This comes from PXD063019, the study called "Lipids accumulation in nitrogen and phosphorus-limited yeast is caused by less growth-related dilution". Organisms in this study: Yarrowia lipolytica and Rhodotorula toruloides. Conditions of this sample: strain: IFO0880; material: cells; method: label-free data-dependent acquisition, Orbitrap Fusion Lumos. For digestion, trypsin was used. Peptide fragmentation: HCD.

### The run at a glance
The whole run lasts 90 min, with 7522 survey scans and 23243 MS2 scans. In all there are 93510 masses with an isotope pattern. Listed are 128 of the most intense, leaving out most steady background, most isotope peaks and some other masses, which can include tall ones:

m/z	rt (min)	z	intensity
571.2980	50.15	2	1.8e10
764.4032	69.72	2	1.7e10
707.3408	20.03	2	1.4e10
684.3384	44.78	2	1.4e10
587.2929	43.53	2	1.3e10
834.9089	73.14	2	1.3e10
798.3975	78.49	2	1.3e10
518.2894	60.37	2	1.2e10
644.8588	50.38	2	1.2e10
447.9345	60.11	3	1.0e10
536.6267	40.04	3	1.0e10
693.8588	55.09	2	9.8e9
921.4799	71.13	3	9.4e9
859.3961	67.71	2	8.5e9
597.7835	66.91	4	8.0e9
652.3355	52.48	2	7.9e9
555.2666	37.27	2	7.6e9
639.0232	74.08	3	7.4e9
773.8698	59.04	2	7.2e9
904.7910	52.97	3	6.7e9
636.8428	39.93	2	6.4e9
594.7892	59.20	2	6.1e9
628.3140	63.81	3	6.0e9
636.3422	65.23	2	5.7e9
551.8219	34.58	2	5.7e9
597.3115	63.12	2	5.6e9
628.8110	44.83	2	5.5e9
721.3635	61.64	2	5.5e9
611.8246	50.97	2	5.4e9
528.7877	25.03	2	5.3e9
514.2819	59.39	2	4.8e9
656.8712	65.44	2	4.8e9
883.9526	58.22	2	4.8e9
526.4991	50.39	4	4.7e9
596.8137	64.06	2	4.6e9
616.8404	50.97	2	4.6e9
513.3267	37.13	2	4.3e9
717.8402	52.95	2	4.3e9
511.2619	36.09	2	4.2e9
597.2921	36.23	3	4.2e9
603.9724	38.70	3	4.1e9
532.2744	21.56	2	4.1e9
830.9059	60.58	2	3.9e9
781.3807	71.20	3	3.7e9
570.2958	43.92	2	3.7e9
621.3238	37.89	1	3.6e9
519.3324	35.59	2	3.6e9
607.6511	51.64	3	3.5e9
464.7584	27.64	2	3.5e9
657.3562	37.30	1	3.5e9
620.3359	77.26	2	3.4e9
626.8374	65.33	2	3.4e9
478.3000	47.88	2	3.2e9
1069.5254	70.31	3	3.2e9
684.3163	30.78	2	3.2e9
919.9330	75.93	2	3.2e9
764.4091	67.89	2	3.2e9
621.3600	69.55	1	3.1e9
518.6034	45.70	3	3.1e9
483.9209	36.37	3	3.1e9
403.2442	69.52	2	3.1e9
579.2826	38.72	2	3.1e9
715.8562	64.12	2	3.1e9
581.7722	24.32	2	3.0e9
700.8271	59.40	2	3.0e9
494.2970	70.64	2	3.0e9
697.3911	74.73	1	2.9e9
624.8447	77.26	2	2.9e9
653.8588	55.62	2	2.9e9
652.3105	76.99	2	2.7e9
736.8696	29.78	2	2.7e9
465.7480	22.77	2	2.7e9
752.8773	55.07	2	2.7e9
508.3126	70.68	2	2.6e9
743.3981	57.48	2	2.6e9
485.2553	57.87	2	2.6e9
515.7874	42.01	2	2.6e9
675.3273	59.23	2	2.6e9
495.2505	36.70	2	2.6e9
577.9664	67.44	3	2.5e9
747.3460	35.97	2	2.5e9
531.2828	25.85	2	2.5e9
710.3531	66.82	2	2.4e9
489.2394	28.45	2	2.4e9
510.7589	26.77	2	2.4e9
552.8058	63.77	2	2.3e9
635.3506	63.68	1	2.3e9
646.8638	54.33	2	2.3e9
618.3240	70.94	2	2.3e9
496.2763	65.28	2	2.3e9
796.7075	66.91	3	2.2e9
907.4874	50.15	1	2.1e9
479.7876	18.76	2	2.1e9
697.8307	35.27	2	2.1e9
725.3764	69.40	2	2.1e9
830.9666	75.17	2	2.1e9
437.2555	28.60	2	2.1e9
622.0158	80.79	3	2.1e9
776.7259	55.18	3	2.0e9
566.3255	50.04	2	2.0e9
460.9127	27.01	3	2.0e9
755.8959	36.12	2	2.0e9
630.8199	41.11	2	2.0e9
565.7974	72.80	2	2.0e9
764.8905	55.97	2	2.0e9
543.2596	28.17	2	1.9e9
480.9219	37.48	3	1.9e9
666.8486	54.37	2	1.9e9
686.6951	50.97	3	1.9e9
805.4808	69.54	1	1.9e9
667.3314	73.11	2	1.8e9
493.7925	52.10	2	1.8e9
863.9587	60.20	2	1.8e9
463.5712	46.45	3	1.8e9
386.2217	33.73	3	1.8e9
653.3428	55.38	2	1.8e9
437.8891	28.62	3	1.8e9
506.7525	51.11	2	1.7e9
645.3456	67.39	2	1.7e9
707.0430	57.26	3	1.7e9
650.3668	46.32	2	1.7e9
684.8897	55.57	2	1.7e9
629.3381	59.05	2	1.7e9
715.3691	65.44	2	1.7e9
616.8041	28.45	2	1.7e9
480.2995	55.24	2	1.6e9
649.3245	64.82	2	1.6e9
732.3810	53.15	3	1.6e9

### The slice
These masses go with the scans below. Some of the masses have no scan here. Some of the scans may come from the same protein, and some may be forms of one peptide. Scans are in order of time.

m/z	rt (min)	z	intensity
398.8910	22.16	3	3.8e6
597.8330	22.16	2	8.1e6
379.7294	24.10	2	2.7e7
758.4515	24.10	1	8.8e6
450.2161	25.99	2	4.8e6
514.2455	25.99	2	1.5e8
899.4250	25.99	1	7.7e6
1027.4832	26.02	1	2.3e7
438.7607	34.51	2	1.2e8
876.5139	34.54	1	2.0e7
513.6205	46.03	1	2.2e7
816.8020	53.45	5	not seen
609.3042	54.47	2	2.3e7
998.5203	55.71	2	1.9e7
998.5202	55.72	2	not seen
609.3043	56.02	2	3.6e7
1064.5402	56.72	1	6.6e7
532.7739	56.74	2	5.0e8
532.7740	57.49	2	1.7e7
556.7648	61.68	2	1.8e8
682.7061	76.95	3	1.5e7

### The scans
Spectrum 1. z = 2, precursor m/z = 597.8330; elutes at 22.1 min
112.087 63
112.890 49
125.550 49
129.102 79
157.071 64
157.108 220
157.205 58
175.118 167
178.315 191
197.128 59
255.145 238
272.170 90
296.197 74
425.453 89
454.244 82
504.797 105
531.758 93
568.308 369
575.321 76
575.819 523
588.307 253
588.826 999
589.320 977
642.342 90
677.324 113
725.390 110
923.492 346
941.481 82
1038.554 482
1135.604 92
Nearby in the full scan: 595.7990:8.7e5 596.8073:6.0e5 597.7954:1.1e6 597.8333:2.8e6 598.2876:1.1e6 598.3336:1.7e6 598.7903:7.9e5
Possible identities: {"RPAEAISPTPR": "99%"}
Source protein: BY PROTMAP: gi|647402911|emb|CDR49097.1| RHTO0S23e00562g1_1 [Rhodosporidium toruloides] (FGENESH: predicted gene_1.73, A0A0K3C6D8)
Identified fragments: 588.826 [prec-H2O^2+], 589.320 [prec-NH3^2+], 1038.554 [y10], 923.492 [b9], 255.145 [y2-NH3], 157.108 [y1-H2O], 175.118 [y1], 725.390 [b7], 272.170 [y2], 454.244 [b4], 112.087 [R-NH3 immonium]

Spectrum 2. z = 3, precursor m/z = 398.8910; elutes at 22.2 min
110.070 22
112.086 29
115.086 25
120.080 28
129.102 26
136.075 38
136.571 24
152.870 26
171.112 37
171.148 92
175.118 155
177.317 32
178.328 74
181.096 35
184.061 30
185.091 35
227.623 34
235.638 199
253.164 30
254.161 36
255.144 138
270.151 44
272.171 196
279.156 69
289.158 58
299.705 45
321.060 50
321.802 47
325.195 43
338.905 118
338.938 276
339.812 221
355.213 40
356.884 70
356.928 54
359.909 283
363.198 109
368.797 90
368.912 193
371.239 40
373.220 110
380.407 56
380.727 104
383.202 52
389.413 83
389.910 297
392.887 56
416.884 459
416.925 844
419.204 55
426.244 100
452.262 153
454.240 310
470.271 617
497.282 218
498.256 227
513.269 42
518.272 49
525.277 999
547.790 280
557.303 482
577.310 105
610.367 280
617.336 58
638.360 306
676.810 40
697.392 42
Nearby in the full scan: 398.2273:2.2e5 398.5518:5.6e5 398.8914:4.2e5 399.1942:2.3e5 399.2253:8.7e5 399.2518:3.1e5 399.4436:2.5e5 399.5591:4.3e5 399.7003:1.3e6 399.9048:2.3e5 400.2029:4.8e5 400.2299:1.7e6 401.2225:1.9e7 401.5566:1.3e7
Same neutral mass as scan 1, at another charge and at about the same time. Recurring here: that scan's b4, y1 and y2.
Possible identities: {"RPAEAISPTPR": "99%"}
Source protein: BY PROTMAP: gi|647402911|emb|CDR49097.1| RHTO0S23e00562g1_1 [Rhodosporidium toruloides] (FGENESH: predicted gene_1.73, A0A0K3C6D8)
Identified fragments: 525.277 [b5], 470.271 [y4], 557.303 [y5], 454.240 [b4], 638.360 [b6], 610.367 [a6], 497.282 [a5], 235.638 [y4^2+], 272.171 [y2], 175.118 [y1], 452.262 [y4-H2O], 255.144 [y2-NH3], 373.220 [y3], 363.198 [b7^2+], 426.244 [a4], 279.156 [y5^2+], 392.887 [prec-H2O^3+], 270.151 [y5-H2O^2+], 325.195 [b3], 254.161 [b2], 185.091 [internal SP], 227.623 [b4^2+], 112.086 [R-NH3 immonium]

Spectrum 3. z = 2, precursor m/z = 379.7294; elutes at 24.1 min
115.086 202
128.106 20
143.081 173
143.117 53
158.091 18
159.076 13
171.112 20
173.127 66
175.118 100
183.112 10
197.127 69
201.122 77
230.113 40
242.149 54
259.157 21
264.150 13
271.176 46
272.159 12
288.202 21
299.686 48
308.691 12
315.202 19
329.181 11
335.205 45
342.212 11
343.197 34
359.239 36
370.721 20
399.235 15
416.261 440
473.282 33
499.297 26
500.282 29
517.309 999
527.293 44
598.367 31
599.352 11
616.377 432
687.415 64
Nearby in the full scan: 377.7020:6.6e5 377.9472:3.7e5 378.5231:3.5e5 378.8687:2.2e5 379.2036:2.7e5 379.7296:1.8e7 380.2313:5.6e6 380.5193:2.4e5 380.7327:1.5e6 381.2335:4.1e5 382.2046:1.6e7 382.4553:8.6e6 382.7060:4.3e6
Possible identities: {"AAVTGAIR": "99%"}
Source protein: Multifunctional fusion protein (FGENESH: predicted gene_1.180, A0A0K3C438)
Identified fragments: 517.309 [y5], 416.261 [y4], 616.377 [y6], 115.086 [a2], 143.081 [b2], 175.118 [y1], 201.122 [internal VT], 173.127 [internal VT-CO], 687.415 [y7], 242.149 [b3], 143.117 [internal AV-CO], 299.686 [y6-H2O^2+], 271.176 [y2-NH3], 335.205 [y7-H2O^2+], 230.113 [internal TGA], 359.239 [y3], 343.197 [b4], 598.367 [y6-H2O], 500.282 [y5-NH3], 499.297 [y5-H2O], 259.157 [y5^2+], 288.202 [y2], 370.721 [prec-H2O^2+], 171.112 [internal AV], 315.202 [a4], 158.091 [y1-NH3], 399.235 [y4-NH3], 159.076 [internal TG], 308.691 [y6^2+], 272.159 [internal AVT], 599.352 [y6-NH3], 329.181 [internal AVTG], 342.212 [y3-NH3], 183.112 [internal VT-H2O]

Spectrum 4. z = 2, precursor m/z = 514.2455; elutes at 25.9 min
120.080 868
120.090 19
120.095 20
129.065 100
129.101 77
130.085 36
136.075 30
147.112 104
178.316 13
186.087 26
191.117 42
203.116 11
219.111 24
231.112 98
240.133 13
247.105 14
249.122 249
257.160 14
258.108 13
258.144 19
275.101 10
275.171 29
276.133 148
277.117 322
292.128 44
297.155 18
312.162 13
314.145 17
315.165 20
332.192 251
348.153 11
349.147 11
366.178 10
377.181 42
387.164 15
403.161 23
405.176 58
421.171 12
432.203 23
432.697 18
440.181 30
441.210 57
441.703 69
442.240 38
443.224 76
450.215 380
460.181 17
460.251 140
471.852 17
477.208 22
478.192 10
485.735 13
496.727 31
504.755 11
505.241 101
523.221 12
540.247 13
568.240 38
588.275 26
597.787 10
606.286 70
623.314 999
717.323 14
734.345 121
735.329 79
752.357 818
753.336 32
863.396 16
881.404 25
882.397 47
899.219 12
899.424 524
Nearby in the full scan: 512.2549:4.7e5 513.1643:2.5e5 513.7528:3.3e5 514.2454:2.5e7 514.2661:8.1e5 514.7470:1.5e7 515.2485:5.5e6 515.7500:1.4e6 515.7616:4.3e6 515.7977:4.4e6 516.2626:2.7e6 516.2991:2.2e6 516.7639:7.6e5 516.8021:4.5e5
Possible identities: {"GAFEYQGQK": "99%"}
Source protein: Multifunctional fusion protein (FGENESH: predicted gene_1.180, A0A0K3C438)
Identified fragments: 623.314 [y5], 120.080 [F immonium], 752.357 [y6], 899.424 [y7], 450.215 [y7^2+], 277.117 [internal FE], 332.192 [y3], 249.122 [internal FE-CO], 276.133 [b3], 460.251 [y4], 734.345 [y6-H2O], 147.112 [y1], 505.241 [prec-H2O^2+], 129.065 [b2], 735.329 [y6-NH3], 129.101 [y1-H2O], 443.224 [y4-NH3], 606.286 [y5-NH3], 441.703 [y7-NH3^2+], 405.176 [b4], 441.210 [y7-H2O^2+], 882.397 [y7-NH3], 292.128 [internal YQ], 377.181 [a4], 191.117 [internal AF-CO], 568.240 [b5], 442.240 [y4-H2O], 130.085 [y1-NH3], 440.181 [internal FEY], 136.075 [Y immonium], 275.171 [y2], 186.087 [internal QG], 219.111 [internal AF], 403.161 [internal EYQ-H2O], 477.208 [internal YQGQ], 315.165 [y3-NH3], 258.144 [y2-NH3], 314.145 [internal QGQ], 387.164 [b4-H2O], 257.160 [y2-H2O], 485.735 [y8^2+], 540.247 [a5], 312.162 [y5^2+], 421.171 [internal EYQ], 348.153 [internal AFE], 349.147 [internal YQG], 478.192 [internal EYQG]

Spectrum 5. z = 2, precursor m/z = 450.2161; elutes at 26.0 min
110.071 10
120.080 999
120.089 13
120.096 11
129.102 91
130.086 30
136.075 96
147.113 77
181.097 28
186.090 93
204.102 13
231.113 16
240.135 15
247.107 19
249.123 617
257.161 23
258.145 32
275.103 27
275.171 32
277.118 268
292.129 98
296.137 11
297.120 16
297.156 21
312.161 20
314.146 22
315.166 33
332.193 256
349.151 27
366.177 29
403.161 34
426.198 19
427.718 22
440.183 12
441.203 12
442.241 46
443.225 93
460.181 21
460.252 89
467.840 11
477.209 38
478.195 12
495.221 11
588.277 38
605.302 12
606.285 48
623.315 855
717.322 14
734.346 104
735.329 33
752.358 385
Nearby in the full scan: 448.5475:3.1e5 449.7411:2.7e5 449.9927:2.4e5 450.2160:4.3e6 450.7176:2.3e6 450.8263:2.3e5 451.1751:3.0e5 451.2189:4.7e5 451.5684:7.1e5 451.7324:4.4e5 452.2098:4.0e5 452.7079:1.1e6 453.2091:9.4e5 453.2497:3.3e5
Relative to scan 4, the neutral mass is about 128.06 Da lighter. The two peak together, so the shorter may have broken off the longer in the ion source. The peaks in common include scan 4's y1, y2, y3, y4, y5, y5^2+ and y6. Shifted by that mass: scan 4's b4 to 277.118 (b2 here), b5 to 440.183 (b3 here).
Possible identities: {"FEYQGQK": "99%"}
Source protein: Multifunctional fusion protein (FGENESH: predicted gene_1.180, A0A0K3C438)
Identified fragments: 120.080 [F immonium], 623.315 [y5], 249.123 [a2], 752.358 [y6], 277.118 [b2], 332.193 [y3], 734.346 [y6-H2O], 292.129 [internal YQ], 136.075 [Y immonium], 443.225 [y4-NH3], 129.102 [y1-H2O], 460.252 [y4], 147.113 [y1], 606.285 [y5-NH3], 442.241 [y4-H2O], 477.209 [internal YQGQ], 735.329 [y6-NH3], 315.166 [y3-NH3], 258.145 [y2-NH3], 275.171 [y2], 130.086 [y1-NH3], 349.151 [internal YQG], 257.161 [y2-H2O], 314.146 [internal QGQ], 312.161 [y5^2+], 440.183 [b3], 478.195 [internal EYQG]

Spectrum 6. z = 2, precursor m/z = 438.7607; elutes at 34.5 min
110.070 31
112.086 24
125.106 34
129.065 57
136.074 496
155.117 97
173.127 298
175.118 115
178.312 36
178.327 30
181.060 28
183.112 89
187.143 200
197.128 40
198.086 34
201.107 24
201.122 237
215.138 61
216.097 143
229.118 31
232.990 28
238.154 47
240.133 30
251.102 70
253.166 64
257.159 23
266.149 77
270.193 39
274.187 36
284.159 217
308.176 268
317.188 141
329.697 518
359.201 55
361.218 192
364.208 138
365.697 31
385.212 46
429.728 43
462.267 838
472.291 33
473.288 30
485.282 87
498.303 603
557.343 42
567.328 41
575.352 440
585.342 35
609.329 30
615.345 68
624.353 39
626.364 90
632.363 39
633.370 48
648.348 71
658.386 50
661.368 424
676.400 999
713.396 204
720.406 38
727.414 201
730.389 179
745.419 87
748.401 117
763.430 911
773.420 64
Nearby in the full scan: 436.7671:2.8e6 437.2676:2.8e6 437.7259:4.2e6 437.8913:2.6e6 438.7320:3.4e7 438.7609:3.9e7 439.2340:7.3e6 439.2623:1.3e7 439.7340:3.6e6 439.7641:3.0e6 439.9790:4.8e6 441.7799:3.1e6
Possible identities: {"LSTLTSVR": "99%"}
Source protein: RNA helicase (AAT19DRAFT_12160, A0A2T0AFG4)
Identified fragments: 676.400 [y6], 763.430 [y7], 462.267 [y4], 329.697 [y6-H2O^2+], 575.352 [y5], 173.127 [a2], 201.122 [b2], 284.159 [b3-H2O], 187.143 [internal TL-CO], 361.218 [y3], 175.118 [y1], 183.112 [b2-H2O], 745.419 [y7-H2O], 215.138 [internal TL], 658.386 [y6-H2O], 557.343 [y5-H2O], 197.128 [internal TL-H2O], 274.187 [y2], 112.086 [R-NH3 immonium], 257.159 [y2-NH3]

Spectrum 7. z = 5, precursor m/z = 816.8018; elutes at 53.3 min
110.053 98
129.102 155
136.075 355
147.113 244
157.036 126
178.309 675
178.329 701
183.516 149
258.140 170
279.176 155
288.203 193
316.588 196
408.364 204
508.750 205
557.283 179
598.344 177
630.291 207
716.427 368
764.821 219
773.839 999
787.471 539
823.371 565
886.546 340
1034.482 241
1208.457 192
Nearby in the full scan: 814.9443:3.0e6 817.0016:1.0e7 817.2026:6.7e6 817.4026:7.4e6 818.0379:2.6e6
Possible identities: {"EHEHAHFAQTASAEVPPVQTTHDASPPSYAVATQAGVLK": "60%"}
Source protein: Major facilitator superfamily domain-containing protein (AAT19DRAFT_11249, A0A2S9ZXL2), if the peptide is right
Identified fragments: 773.839 [b14^2+], 823.371 [b15^2+], 787.471 [y8], 716.427 [y7], 136.075 [Y immonium], 886.546 [y9], 147.113 [y1], 764.821 [b14-H2O^2+], 630.291 [b11^2+], 129.102 [y1-H2O]

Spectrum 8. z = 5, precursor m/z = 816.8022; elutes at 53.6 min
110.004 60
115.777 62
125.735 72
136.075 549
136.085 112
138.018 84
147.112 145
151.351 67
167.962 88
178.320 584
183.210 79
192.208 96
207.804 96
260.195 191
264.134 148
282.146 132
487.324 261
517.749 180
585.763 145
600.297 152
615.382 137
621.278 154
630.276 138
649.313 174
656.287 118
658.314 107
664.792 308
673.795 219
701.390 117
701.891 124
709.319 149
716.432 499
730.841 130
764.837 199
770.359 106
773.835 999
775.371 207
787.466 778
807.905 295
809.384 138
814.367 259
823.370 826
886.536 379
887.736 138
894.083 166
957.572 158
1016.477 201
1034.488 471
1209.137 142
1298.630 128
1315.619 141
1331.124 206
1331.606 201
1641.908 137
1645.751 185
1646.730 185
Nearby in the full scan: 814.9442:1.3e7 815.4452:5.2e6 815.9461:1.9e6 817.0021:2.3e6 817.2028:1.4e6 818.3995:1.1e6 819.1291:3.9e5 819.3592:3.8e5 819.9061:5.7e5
Possible identities: {"EHEHAHFAQTASAEVPPVQTTHDASPPSYAVATQAGVLK": "90%"}
Source protein: Major facilitator superfamily domain-containing protein (AAT19DRAFT_11249, A0A2S9ZXL2)
Identified fragments: 773.835 [b14^2+], 823.370 [b15^2+], 787.466 [y8], 136.075 [Y immonium], 716.432 [y7], 886.536 [y9], 664.792 [b12-H2O^2+], 487.324 [y5], 814.367 [b15-H2O^2+], 673.795 [b12^2+], 1331.124 [b25-H2O^2+], 1331.606 [b25-NH3^2+], 764.837 [b14-H2O^2+], 260.195 [y2], 1645.751 [b15], 957.572 [y10], 621.278 [b11-H2O^2+], 709.319 [b13^2+], 264.134 [internal SPP-H2O], 147.112 [y1], 585.763 [b10-H2O^2+], 1209.137 [y24-H2O^2+], 630.276 [b11^2+], 615.382 [y6], 282.146 [internal SPP], 701.891 [y14^2+ 13C], 701.390 [y14^2+]

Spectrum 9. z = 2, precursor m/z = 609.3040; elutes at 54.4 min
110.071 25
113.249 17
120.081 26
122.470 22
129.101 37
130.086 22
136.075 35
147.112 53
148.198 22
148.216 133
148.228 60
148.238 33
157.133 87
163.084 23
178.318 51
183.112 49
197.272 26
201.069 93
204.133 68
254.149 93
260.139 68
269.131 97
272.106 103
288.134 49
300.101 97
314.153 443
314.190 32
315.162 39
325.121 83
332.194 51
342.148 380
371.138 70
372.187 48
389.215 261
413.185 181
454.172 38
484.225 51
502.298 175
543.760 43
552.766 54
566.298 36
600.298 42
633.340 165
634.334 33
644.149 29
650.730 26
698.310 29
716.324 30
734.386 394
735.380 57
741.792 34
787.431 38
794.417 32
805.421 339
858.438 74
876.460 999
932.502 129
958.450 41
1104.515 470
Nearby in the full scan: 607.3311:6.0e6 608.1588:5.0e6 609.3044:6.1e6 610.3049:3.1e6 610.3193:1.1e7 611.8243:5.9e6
Possible identities: {"IC[Nethylmaleimide]AATMLGQGK": "99%"}
Source protein: Multifunctional fusion protein (FGENESH: predicted gene_1.180, A0A0K3C438)
Identified fragments: 876.460 [y9], 1104.515 [y10], 314.153 [a2], 734.386 [y7], 342.148 [b2], 805.421 [y8], 389.215 [y4], 413.185 [b3], 502.298 [y5], 633.340 [y6], 272.106 [internal C[Nethylmaleimide]A-CO], 300.101 [internal C[Nethylmaleimide]A], 858.438 [y9-H2O], 371.138 [internal C[Nethylmaleimide]AA], 204.133 [y2], 552.766 [y10^2+], 147.112 [y1], 332.194 [y3], 484.225 [b4], 372.187 [y4-NH3], 543.760 [y10-H2O^2+], 600.298 [prec-H2O^2+], 315.162 [y3-NH3], 129.101 [y1-H2O], 698.310 [b6-H2O], 130.086 [y1-NH3]

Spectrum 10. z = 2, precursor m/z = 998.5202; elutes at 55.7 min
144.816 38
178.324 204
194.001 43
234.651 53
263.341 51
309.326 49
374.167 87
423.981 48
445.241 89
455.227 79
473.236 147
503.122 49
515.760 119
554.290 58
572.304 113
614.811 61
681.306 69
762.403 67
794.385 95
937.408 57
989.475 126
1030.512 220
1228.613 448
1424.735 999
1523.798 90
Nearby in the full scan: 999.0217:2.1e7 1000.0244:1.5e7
Possible identities: {"SASQVVPVPTPPTPSTSTSR": "90%"}
Source protein: glucan 1,3-beta-glucosidase (AAT19DRAFT_13567, A0A2T0ABY0)
Identified fragments: 1424.735 [y14], 1228.613 [y12], 1030.512 [y10], 473.236 [b5], 515.760 [y10^2+], 572.304 [b6], 1523.798 [y15], 445.241 [a5], 374.167 [b4], 455.227 [b5-H2O], 762.403 [y15^2+], 614.811 [y12^2+], 554.290 [b6-H2O]

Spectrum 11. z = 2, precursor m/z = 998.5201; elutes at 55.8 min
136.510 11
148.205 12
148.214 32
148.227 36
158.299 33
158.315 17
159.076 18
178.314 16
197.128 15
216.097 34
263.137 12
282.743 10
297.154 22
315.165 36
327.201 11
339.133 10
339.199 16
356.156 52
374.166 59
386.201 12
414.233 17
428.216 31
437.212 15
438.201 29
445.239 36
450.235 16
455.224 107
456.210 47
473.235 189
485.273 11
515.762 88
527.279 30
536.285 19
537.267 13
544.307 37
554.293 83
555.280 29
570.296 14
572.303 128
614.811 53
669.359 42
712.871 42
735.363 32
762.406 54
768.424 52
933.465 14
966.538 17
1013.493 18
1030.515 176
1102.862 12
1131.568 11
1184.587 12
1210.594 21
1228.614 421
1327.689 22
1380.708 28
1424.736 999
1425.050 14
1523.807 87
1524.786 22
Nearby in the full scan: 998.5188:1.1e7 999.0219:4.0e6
Same precursor as scan 10 and at about the same time. The peaks in common include scan 10's b6, y10, y10^2+, y12, y12^2+, y14, y15 and y15^2+.
Possible identities: {"SASQVVPVPTPPTPSTSTSR": "99%"}
Source protein: glucan 1,3-beta-glucosidase (AAT19DRAFT_13567, A0A2T0ABY0)
Identified fragments: 1424.736 [y14], 1228.614 [y12], 473.235 [b5], 1030.515 [y10], 572.303 [b6], 455.224 [b5-H2O], 515.762 [y10^2+], 1523.807 [y15], 554.293 [b6-H2O], 374.166 [b4], 762.406 [y15^2+], 614.811 [y12^2+], 768.424 [b8], 356.156 [b4-H2O], 456.210 [b5-NH3], 669.359 [b7], 712.871 [y14^2+], 544.307 [a6], 445.239 [a5], 315.165 [internal SQV], 216.097 [internal SQ], 735.363 [y7], 555.280 [b6-NH3], 297.154 [internal SQV-H2O], 1327.689 [y13], 1210.594 [y12-H2O], 1013.493 [y10-NH3], 159.076 [b2], 414.233 [internal SQVV], 450.235 [y4], 197.128 [internal VP], 933.465 [y9], 386.201 [internal ASQV], 1131.568 [y11], 327.201 [internal QVV]

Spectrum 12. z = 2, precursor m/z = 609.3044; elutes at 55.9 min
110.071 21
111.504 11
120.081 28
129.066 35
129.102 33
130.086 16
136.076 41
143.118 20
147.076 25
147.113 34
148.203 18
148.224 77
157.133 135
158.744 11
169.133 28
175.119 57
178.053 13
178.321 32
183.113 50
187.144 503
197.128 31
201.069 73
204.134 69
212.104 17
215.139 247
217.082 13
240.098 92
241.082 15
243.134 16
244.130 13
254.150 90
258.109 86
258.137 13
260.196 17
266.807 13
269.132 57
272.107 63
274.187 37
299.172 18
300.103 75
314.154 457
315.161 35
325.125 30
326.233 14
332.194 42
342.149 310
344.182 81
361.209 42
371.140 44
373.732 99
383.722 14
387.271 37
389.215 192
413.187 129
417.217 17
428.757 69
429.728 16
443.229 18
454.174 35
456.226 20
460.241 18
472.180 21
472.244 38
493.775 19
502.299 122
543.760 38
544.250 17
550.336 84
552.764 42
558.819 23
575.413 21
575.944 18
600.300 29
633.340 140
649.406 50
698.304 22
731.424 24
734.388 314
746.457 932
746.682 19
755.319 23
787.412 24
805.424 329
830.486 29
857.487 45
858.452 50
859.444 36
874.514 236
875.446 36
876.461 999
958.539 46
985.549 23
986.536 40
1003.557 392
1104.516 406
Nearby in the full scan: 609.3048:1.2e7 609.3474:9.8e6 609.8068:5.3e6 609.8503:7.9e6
The same precursor as scan 9, but 2 min later. Recurring here: that scan's y4, y5, y6, y7, y8, y9, y10 and y10^2+.
Possible identities: {"IC[Nethylmaleimide]AATMLGQGK": "99%"}
Source protein: Multifunctional fusion protein (FGENESH: predicted gene_1.180, A0A0K3C438)
Identified fragments: 876.461 [y9], 314.154 [a2], 1104.516 [y10], 805.424 [y8], 734.388 [y7], 342.149 [b2], 389.215 [y4], 633.340 [y6], 413.187 [b3], 502.299 [y5], 300.103 [internal C[Nethylmaleimide]A], 204.134 [y2], 272.107 [internal C[Nethylmaleimide]A-CO], 858.452 [y9-H2O], 371.140 [internal C[Nethylmaleimide]AA], 552.764 [y10^2+], 332.194 [y3], 543.760 [y10-H2O^2+], 147.113 [y1], 129.102 [y1-H2O], 600.300 [prec-H2O^2+], 787.412 [y8-H2O], 698.304 [b6-H2O], 299.172 [internal LGQ], 544.250 [y10-NH3^2+], 417.217 [internal ATML], 429.728 [y9-H2O^2+], 130.086 [y1-NH3], 244.130 [internal AAT]
Probable second peptide in the scan: TLEQPVYLVR [z=2] - 175.119 [y1], 215.139 [b2], 274.187 [y2], 344.182 [b3], 387.271 [y3], 472.244 [b4], 550.336 [y4], 649.406 [y5], 746.457 [y6], 874.514 [y7], 1003.557 [y8]

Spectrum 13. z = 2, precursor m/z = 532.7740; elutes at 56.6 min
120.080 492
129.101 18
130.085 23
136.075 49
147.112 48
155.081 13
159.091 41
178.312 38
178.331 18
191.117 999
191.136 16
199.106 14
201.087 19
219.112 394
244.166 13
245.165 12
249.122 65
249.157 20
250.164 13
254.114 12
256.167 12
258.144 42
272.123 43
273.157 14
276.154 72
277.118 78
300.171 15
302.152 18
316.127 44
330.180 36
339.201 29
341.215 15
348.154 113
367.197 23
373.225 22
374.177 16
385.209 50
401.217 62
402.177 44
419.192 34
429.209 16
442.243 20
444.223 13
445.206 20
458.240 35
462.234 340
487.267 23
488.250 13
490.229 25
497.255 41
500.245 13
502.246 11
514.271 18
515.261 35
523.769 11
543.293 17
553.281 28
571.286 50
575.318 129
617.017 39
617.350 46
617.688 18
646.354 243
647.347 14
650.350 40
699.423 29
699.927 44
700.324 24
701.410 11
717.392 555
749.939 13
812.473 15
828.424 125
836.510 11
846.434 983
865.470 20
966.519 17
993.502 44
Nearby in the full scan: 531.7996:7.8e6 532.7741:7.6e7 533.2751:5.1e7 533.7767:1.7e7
Possible identities: {"AFEAAIWEK": "99%"}
Source protein: Coatomer subunit zeta (RHTO0S_05e03334g, A0A061B0A6)
Identified fragments: 191.117 [a2], 846.434 [y7], 717.392 [y6], 120.080 [F immonium], 219.112 [b2], 462.234 [y3], 646.354 [y5], 575.318 [y4], 828.424 [y7-H2O], 348.154 [b3], 277.118 [internal FE], 276.154 [y2], 249.122 [internal FE-CO], 385.209 [internal EAAI], 147.112 [y1], 316.127 [internal WE], 993.502 [y8], 272.123 [internal EAA], 258.144 [y2-H2O], 159.091 [W immonium], 497.255 [y8^2+], 419.192 [b4], 490.229 [b5], 130.085 [y1-NH3], 445.206 [y3-NH3], 442.243 [internal AAIW], 201.087 [internal EA], 129.101 [y1-H2O], 429.209 [internal IWE], 300.171 [internal IW], 500.245 [internal AIWE], 444.223 [y3-H2O], 488.250 [y8-H2O^2+], 254.114 [internal EAA-H2O], 256.167 [internal AAI], 523.769 [prec-H2O^2+]

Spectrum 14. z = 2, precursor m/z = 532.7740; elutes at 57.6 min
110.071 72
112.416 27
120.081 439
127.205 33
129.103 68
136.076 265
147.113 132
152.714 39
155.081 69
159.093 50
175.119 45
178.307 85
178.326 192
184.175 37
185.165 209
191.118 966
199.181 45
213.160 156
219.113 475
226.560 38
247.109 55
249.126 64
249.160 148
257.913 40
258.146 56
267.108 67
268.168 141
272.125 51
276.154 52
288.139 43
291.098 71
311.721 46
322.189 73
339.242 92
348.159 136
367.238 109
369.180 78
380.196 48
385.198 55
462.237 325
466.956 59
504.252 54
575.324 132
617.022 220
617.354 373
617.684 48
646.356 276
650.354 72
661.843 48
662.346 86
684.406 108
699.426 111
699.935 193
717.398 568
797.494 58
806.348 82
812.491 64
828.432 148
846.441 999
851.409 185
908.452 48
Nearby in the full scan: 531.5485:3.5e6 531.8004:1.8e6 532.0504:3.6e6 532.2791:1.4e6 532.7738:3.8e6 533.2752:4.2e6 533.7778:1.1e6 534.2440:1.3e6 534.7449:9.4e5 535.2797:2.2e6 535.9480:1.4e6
Same precursor as scan 13. The peaks in common include scan 13's b3, y1, y2, y3, y4, y5, y6 and y7.
Possible identities: {"AFEAAIWEK": "99%"}
Source protein: Coatomer subunit zeta (RHTO0S_05e03334g, A0A061B0A6)
Identified fragments: 846.441 [y7], 191.118 [a2], 717.398 [y6], 219.113 [b2], 120.081 [F immonium], 462.237 [y3], 646.356 [y5], 828.432 [y7-H2O], 348.159 [b3], 575.324 [y4], 147.113 [y1], 129.103 [y1-H2O], 258.146 [y2-H2O], 276.154 [y2], 272.125 [internal EAA], 159.093 [W immonium]

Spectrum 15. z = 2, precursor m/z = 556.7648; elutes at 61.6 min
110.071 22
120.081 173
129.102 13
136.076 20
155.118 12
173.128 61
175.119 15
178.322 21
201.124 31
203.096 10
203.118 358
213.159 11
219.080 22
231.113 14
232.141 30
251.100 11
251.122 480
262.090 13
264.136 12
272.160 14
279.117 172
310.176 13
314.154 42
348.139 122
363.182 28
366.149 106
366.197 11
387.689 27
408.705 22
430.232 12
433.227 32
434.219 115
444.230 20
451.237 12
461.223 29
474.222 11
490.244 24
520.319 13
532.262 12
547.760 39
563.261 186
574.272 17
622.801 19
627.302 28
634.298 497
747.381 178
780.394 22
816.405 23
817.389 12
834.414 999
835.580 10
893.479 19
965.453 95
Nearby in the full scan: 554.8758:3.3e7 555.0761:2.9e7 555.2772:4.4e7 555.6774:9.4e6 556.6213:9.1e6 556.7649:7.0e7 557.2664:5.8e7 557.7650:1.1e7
Possible identities: {"FMSIAEAMGR": "99%"}
Source protein: 5-oxoprolinase (Rt10032_c07g3228, A0A511KFP9)
Identified fragments: 834.414 [y8], 634.298 [y6], 251.122 [a2], 563.261 [y5], 747.381 [y7], 120.081 [F immonium], 279.117 [b2], 348.139 [b3-H2O], 434.219 [y4], 366.149 [b3], 965.453 [y9], 173.128 [internal SI-CO], 547.760 [prec-H2O^2+], 201.124 [internal SI], 232.141 [y2], 461.223 [b4-H2O], 363.182 [y3], 816.405 [y8-H2O], 219.080 [internal MS], 408.705 [y8-H2O^2+], 175.119 [y1], 272.160 [internal SIA], 817.389 [y8-NH3], 532.262 [b5-H2O], 474.222 [y9-H2O^2+]
Probable second peptide in the scan: RGFEHFIMEPLYK [z=3] - 310.176 [y2], 490.244 [b4], 627.302 [b5], 780.394 [y6], 893.479 [y7]

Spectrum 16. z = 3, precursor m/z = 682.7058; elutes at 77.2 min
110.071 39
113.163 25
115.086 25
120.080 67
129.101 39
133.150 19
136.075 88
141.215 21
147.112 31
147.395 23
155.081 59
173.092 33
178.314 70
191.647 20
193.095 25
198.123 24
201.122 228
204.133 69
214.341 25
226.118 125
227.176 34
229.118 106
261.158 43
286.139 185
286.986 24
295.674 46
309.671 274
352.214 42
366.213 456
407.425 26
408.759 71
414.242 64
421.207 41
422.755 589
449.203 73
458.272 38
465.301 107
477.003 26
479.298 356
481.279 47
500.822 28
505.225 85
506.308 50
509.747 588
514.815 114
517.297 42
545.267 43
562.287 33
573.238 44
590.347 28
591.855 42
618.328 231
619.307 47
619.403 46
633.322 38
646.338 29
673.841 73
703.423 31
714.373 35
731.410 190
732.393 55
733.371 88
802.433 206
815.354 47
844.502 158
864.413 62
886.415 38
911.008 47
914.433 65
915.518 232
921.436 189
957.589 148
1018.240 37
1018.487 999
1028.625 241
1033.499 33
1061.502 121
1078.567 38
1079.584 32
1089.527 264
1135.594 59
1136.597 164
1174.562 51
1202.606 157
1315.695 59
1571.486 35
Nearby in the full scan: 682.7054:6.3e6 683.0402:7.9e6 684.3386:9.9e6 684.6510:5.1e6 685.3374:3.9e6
Possible identities: no reliable match

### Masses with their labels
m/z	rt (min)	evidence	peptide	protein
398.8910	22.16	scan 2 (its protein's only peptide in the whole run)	RPAEAISPTPR	BY PROTMAP: gi|647402911|emb|CDR49097.1| RHTO0S23e00562g1_1 [Rhodosporidium toruloides] (A0A0K3C6D8) (rests on one peptide)
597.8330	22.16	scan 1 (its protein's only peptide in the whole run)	RPAEAISPTPR	BY PROTMAP: gi|647402911|emb|CDR49097.1| RHTO0S23e00562g1_1 [Rhodosporidium toruloides] (A0A0K3C6D8) (rests on one peptide)
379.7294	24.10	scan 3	AAVTGAIR	Multifunctional fusion protein (A0A0K3C438)
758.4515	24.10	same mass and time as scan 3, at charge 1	AAVTGAIR	Multifunctional fusion protein (A0A0K3C438)
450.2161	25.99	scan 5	FEYQGQK	Multifunctional fusion protein (A0A0K3C438)
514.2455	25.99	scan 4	GAFEYQGQK	Multifunctional fusion protein (A0A0K3C438)
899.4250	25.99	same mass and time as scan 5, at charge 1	FEYQGQK	Multifunctional fusion protein (A0A0K3C438)
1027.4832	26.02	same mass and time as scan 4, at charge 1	GAFEYQGQK	Multifunctional fusion protein (A0A0K3C438)
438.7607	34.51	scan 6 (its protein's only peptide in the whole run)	LSTLTSVR	RNA helicase (A0A2T0AFG4) (rests on one peptide)
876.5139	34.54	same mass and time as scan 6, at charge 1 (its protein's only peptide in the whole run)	LSTLTSVR	RNA helicase (A0A2T0AFG4) (rests on one peptide)
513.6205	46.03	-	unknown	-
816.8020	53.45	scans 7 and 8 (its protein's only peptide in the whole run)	EHEHAHFAQTASAEVPPVQTTHDASPPSYAVATQAGVLK	Major facilitator superfamily domain-containing protein (A0A2S9ZXL2) (rests on one peptide)
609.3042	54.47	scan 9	IC[Nethylmaleimide]AATMLGQGK	Multifunctional fusion protein (A0A0K3C438)
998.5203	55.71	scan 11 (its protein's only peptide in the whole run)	SASQVVPVPTPPTPSTSTSR	glucan 1,3-beta-glucosidase (A0A2T0ABY0) (rests on one peptide)
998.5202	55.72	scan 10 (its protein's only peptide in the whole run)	SASQVVPVPTPPTPSTSTSR	glucan 1,3-beta-glucosidase (A0A2T0ABY0) (rests on one peptide)
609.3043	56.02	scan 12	IC[Nethylmaleimide]AATMLGQGK	Multifunctional fusion protein (A0A0K3C438)
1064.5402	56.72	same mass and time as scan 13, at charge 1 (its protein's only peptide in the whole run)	AFEAAIWEK	Coatomer subunit zeta (A0A061B0A6) (rests on one peptide)
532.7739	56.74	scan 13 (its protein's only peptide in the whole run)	AFEAAIWEK	Coatomer subunit zeta (A0A061B0A6) (rests on one peptide)
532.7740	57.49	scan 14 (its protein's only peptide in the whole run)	AFEAAIWEK	Coatomer subunit zeta (A0A061B0A6) (rests on one peptide)
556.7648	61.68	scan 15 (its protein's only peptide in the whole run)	FMSIAEAMGR	5-oxoprolinase (A0A511KFP9) (rests on one peptide)
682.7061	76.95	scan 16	unknown	-

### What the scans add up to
- Scans 3, 4, 5, 9 and 12: 4 peptides of Multifunctional fusion protein (FGENESH: predicted gene_1.180, A0A0K3C438). These scans cover residues 127-137 and 320-336 of its 555 residues.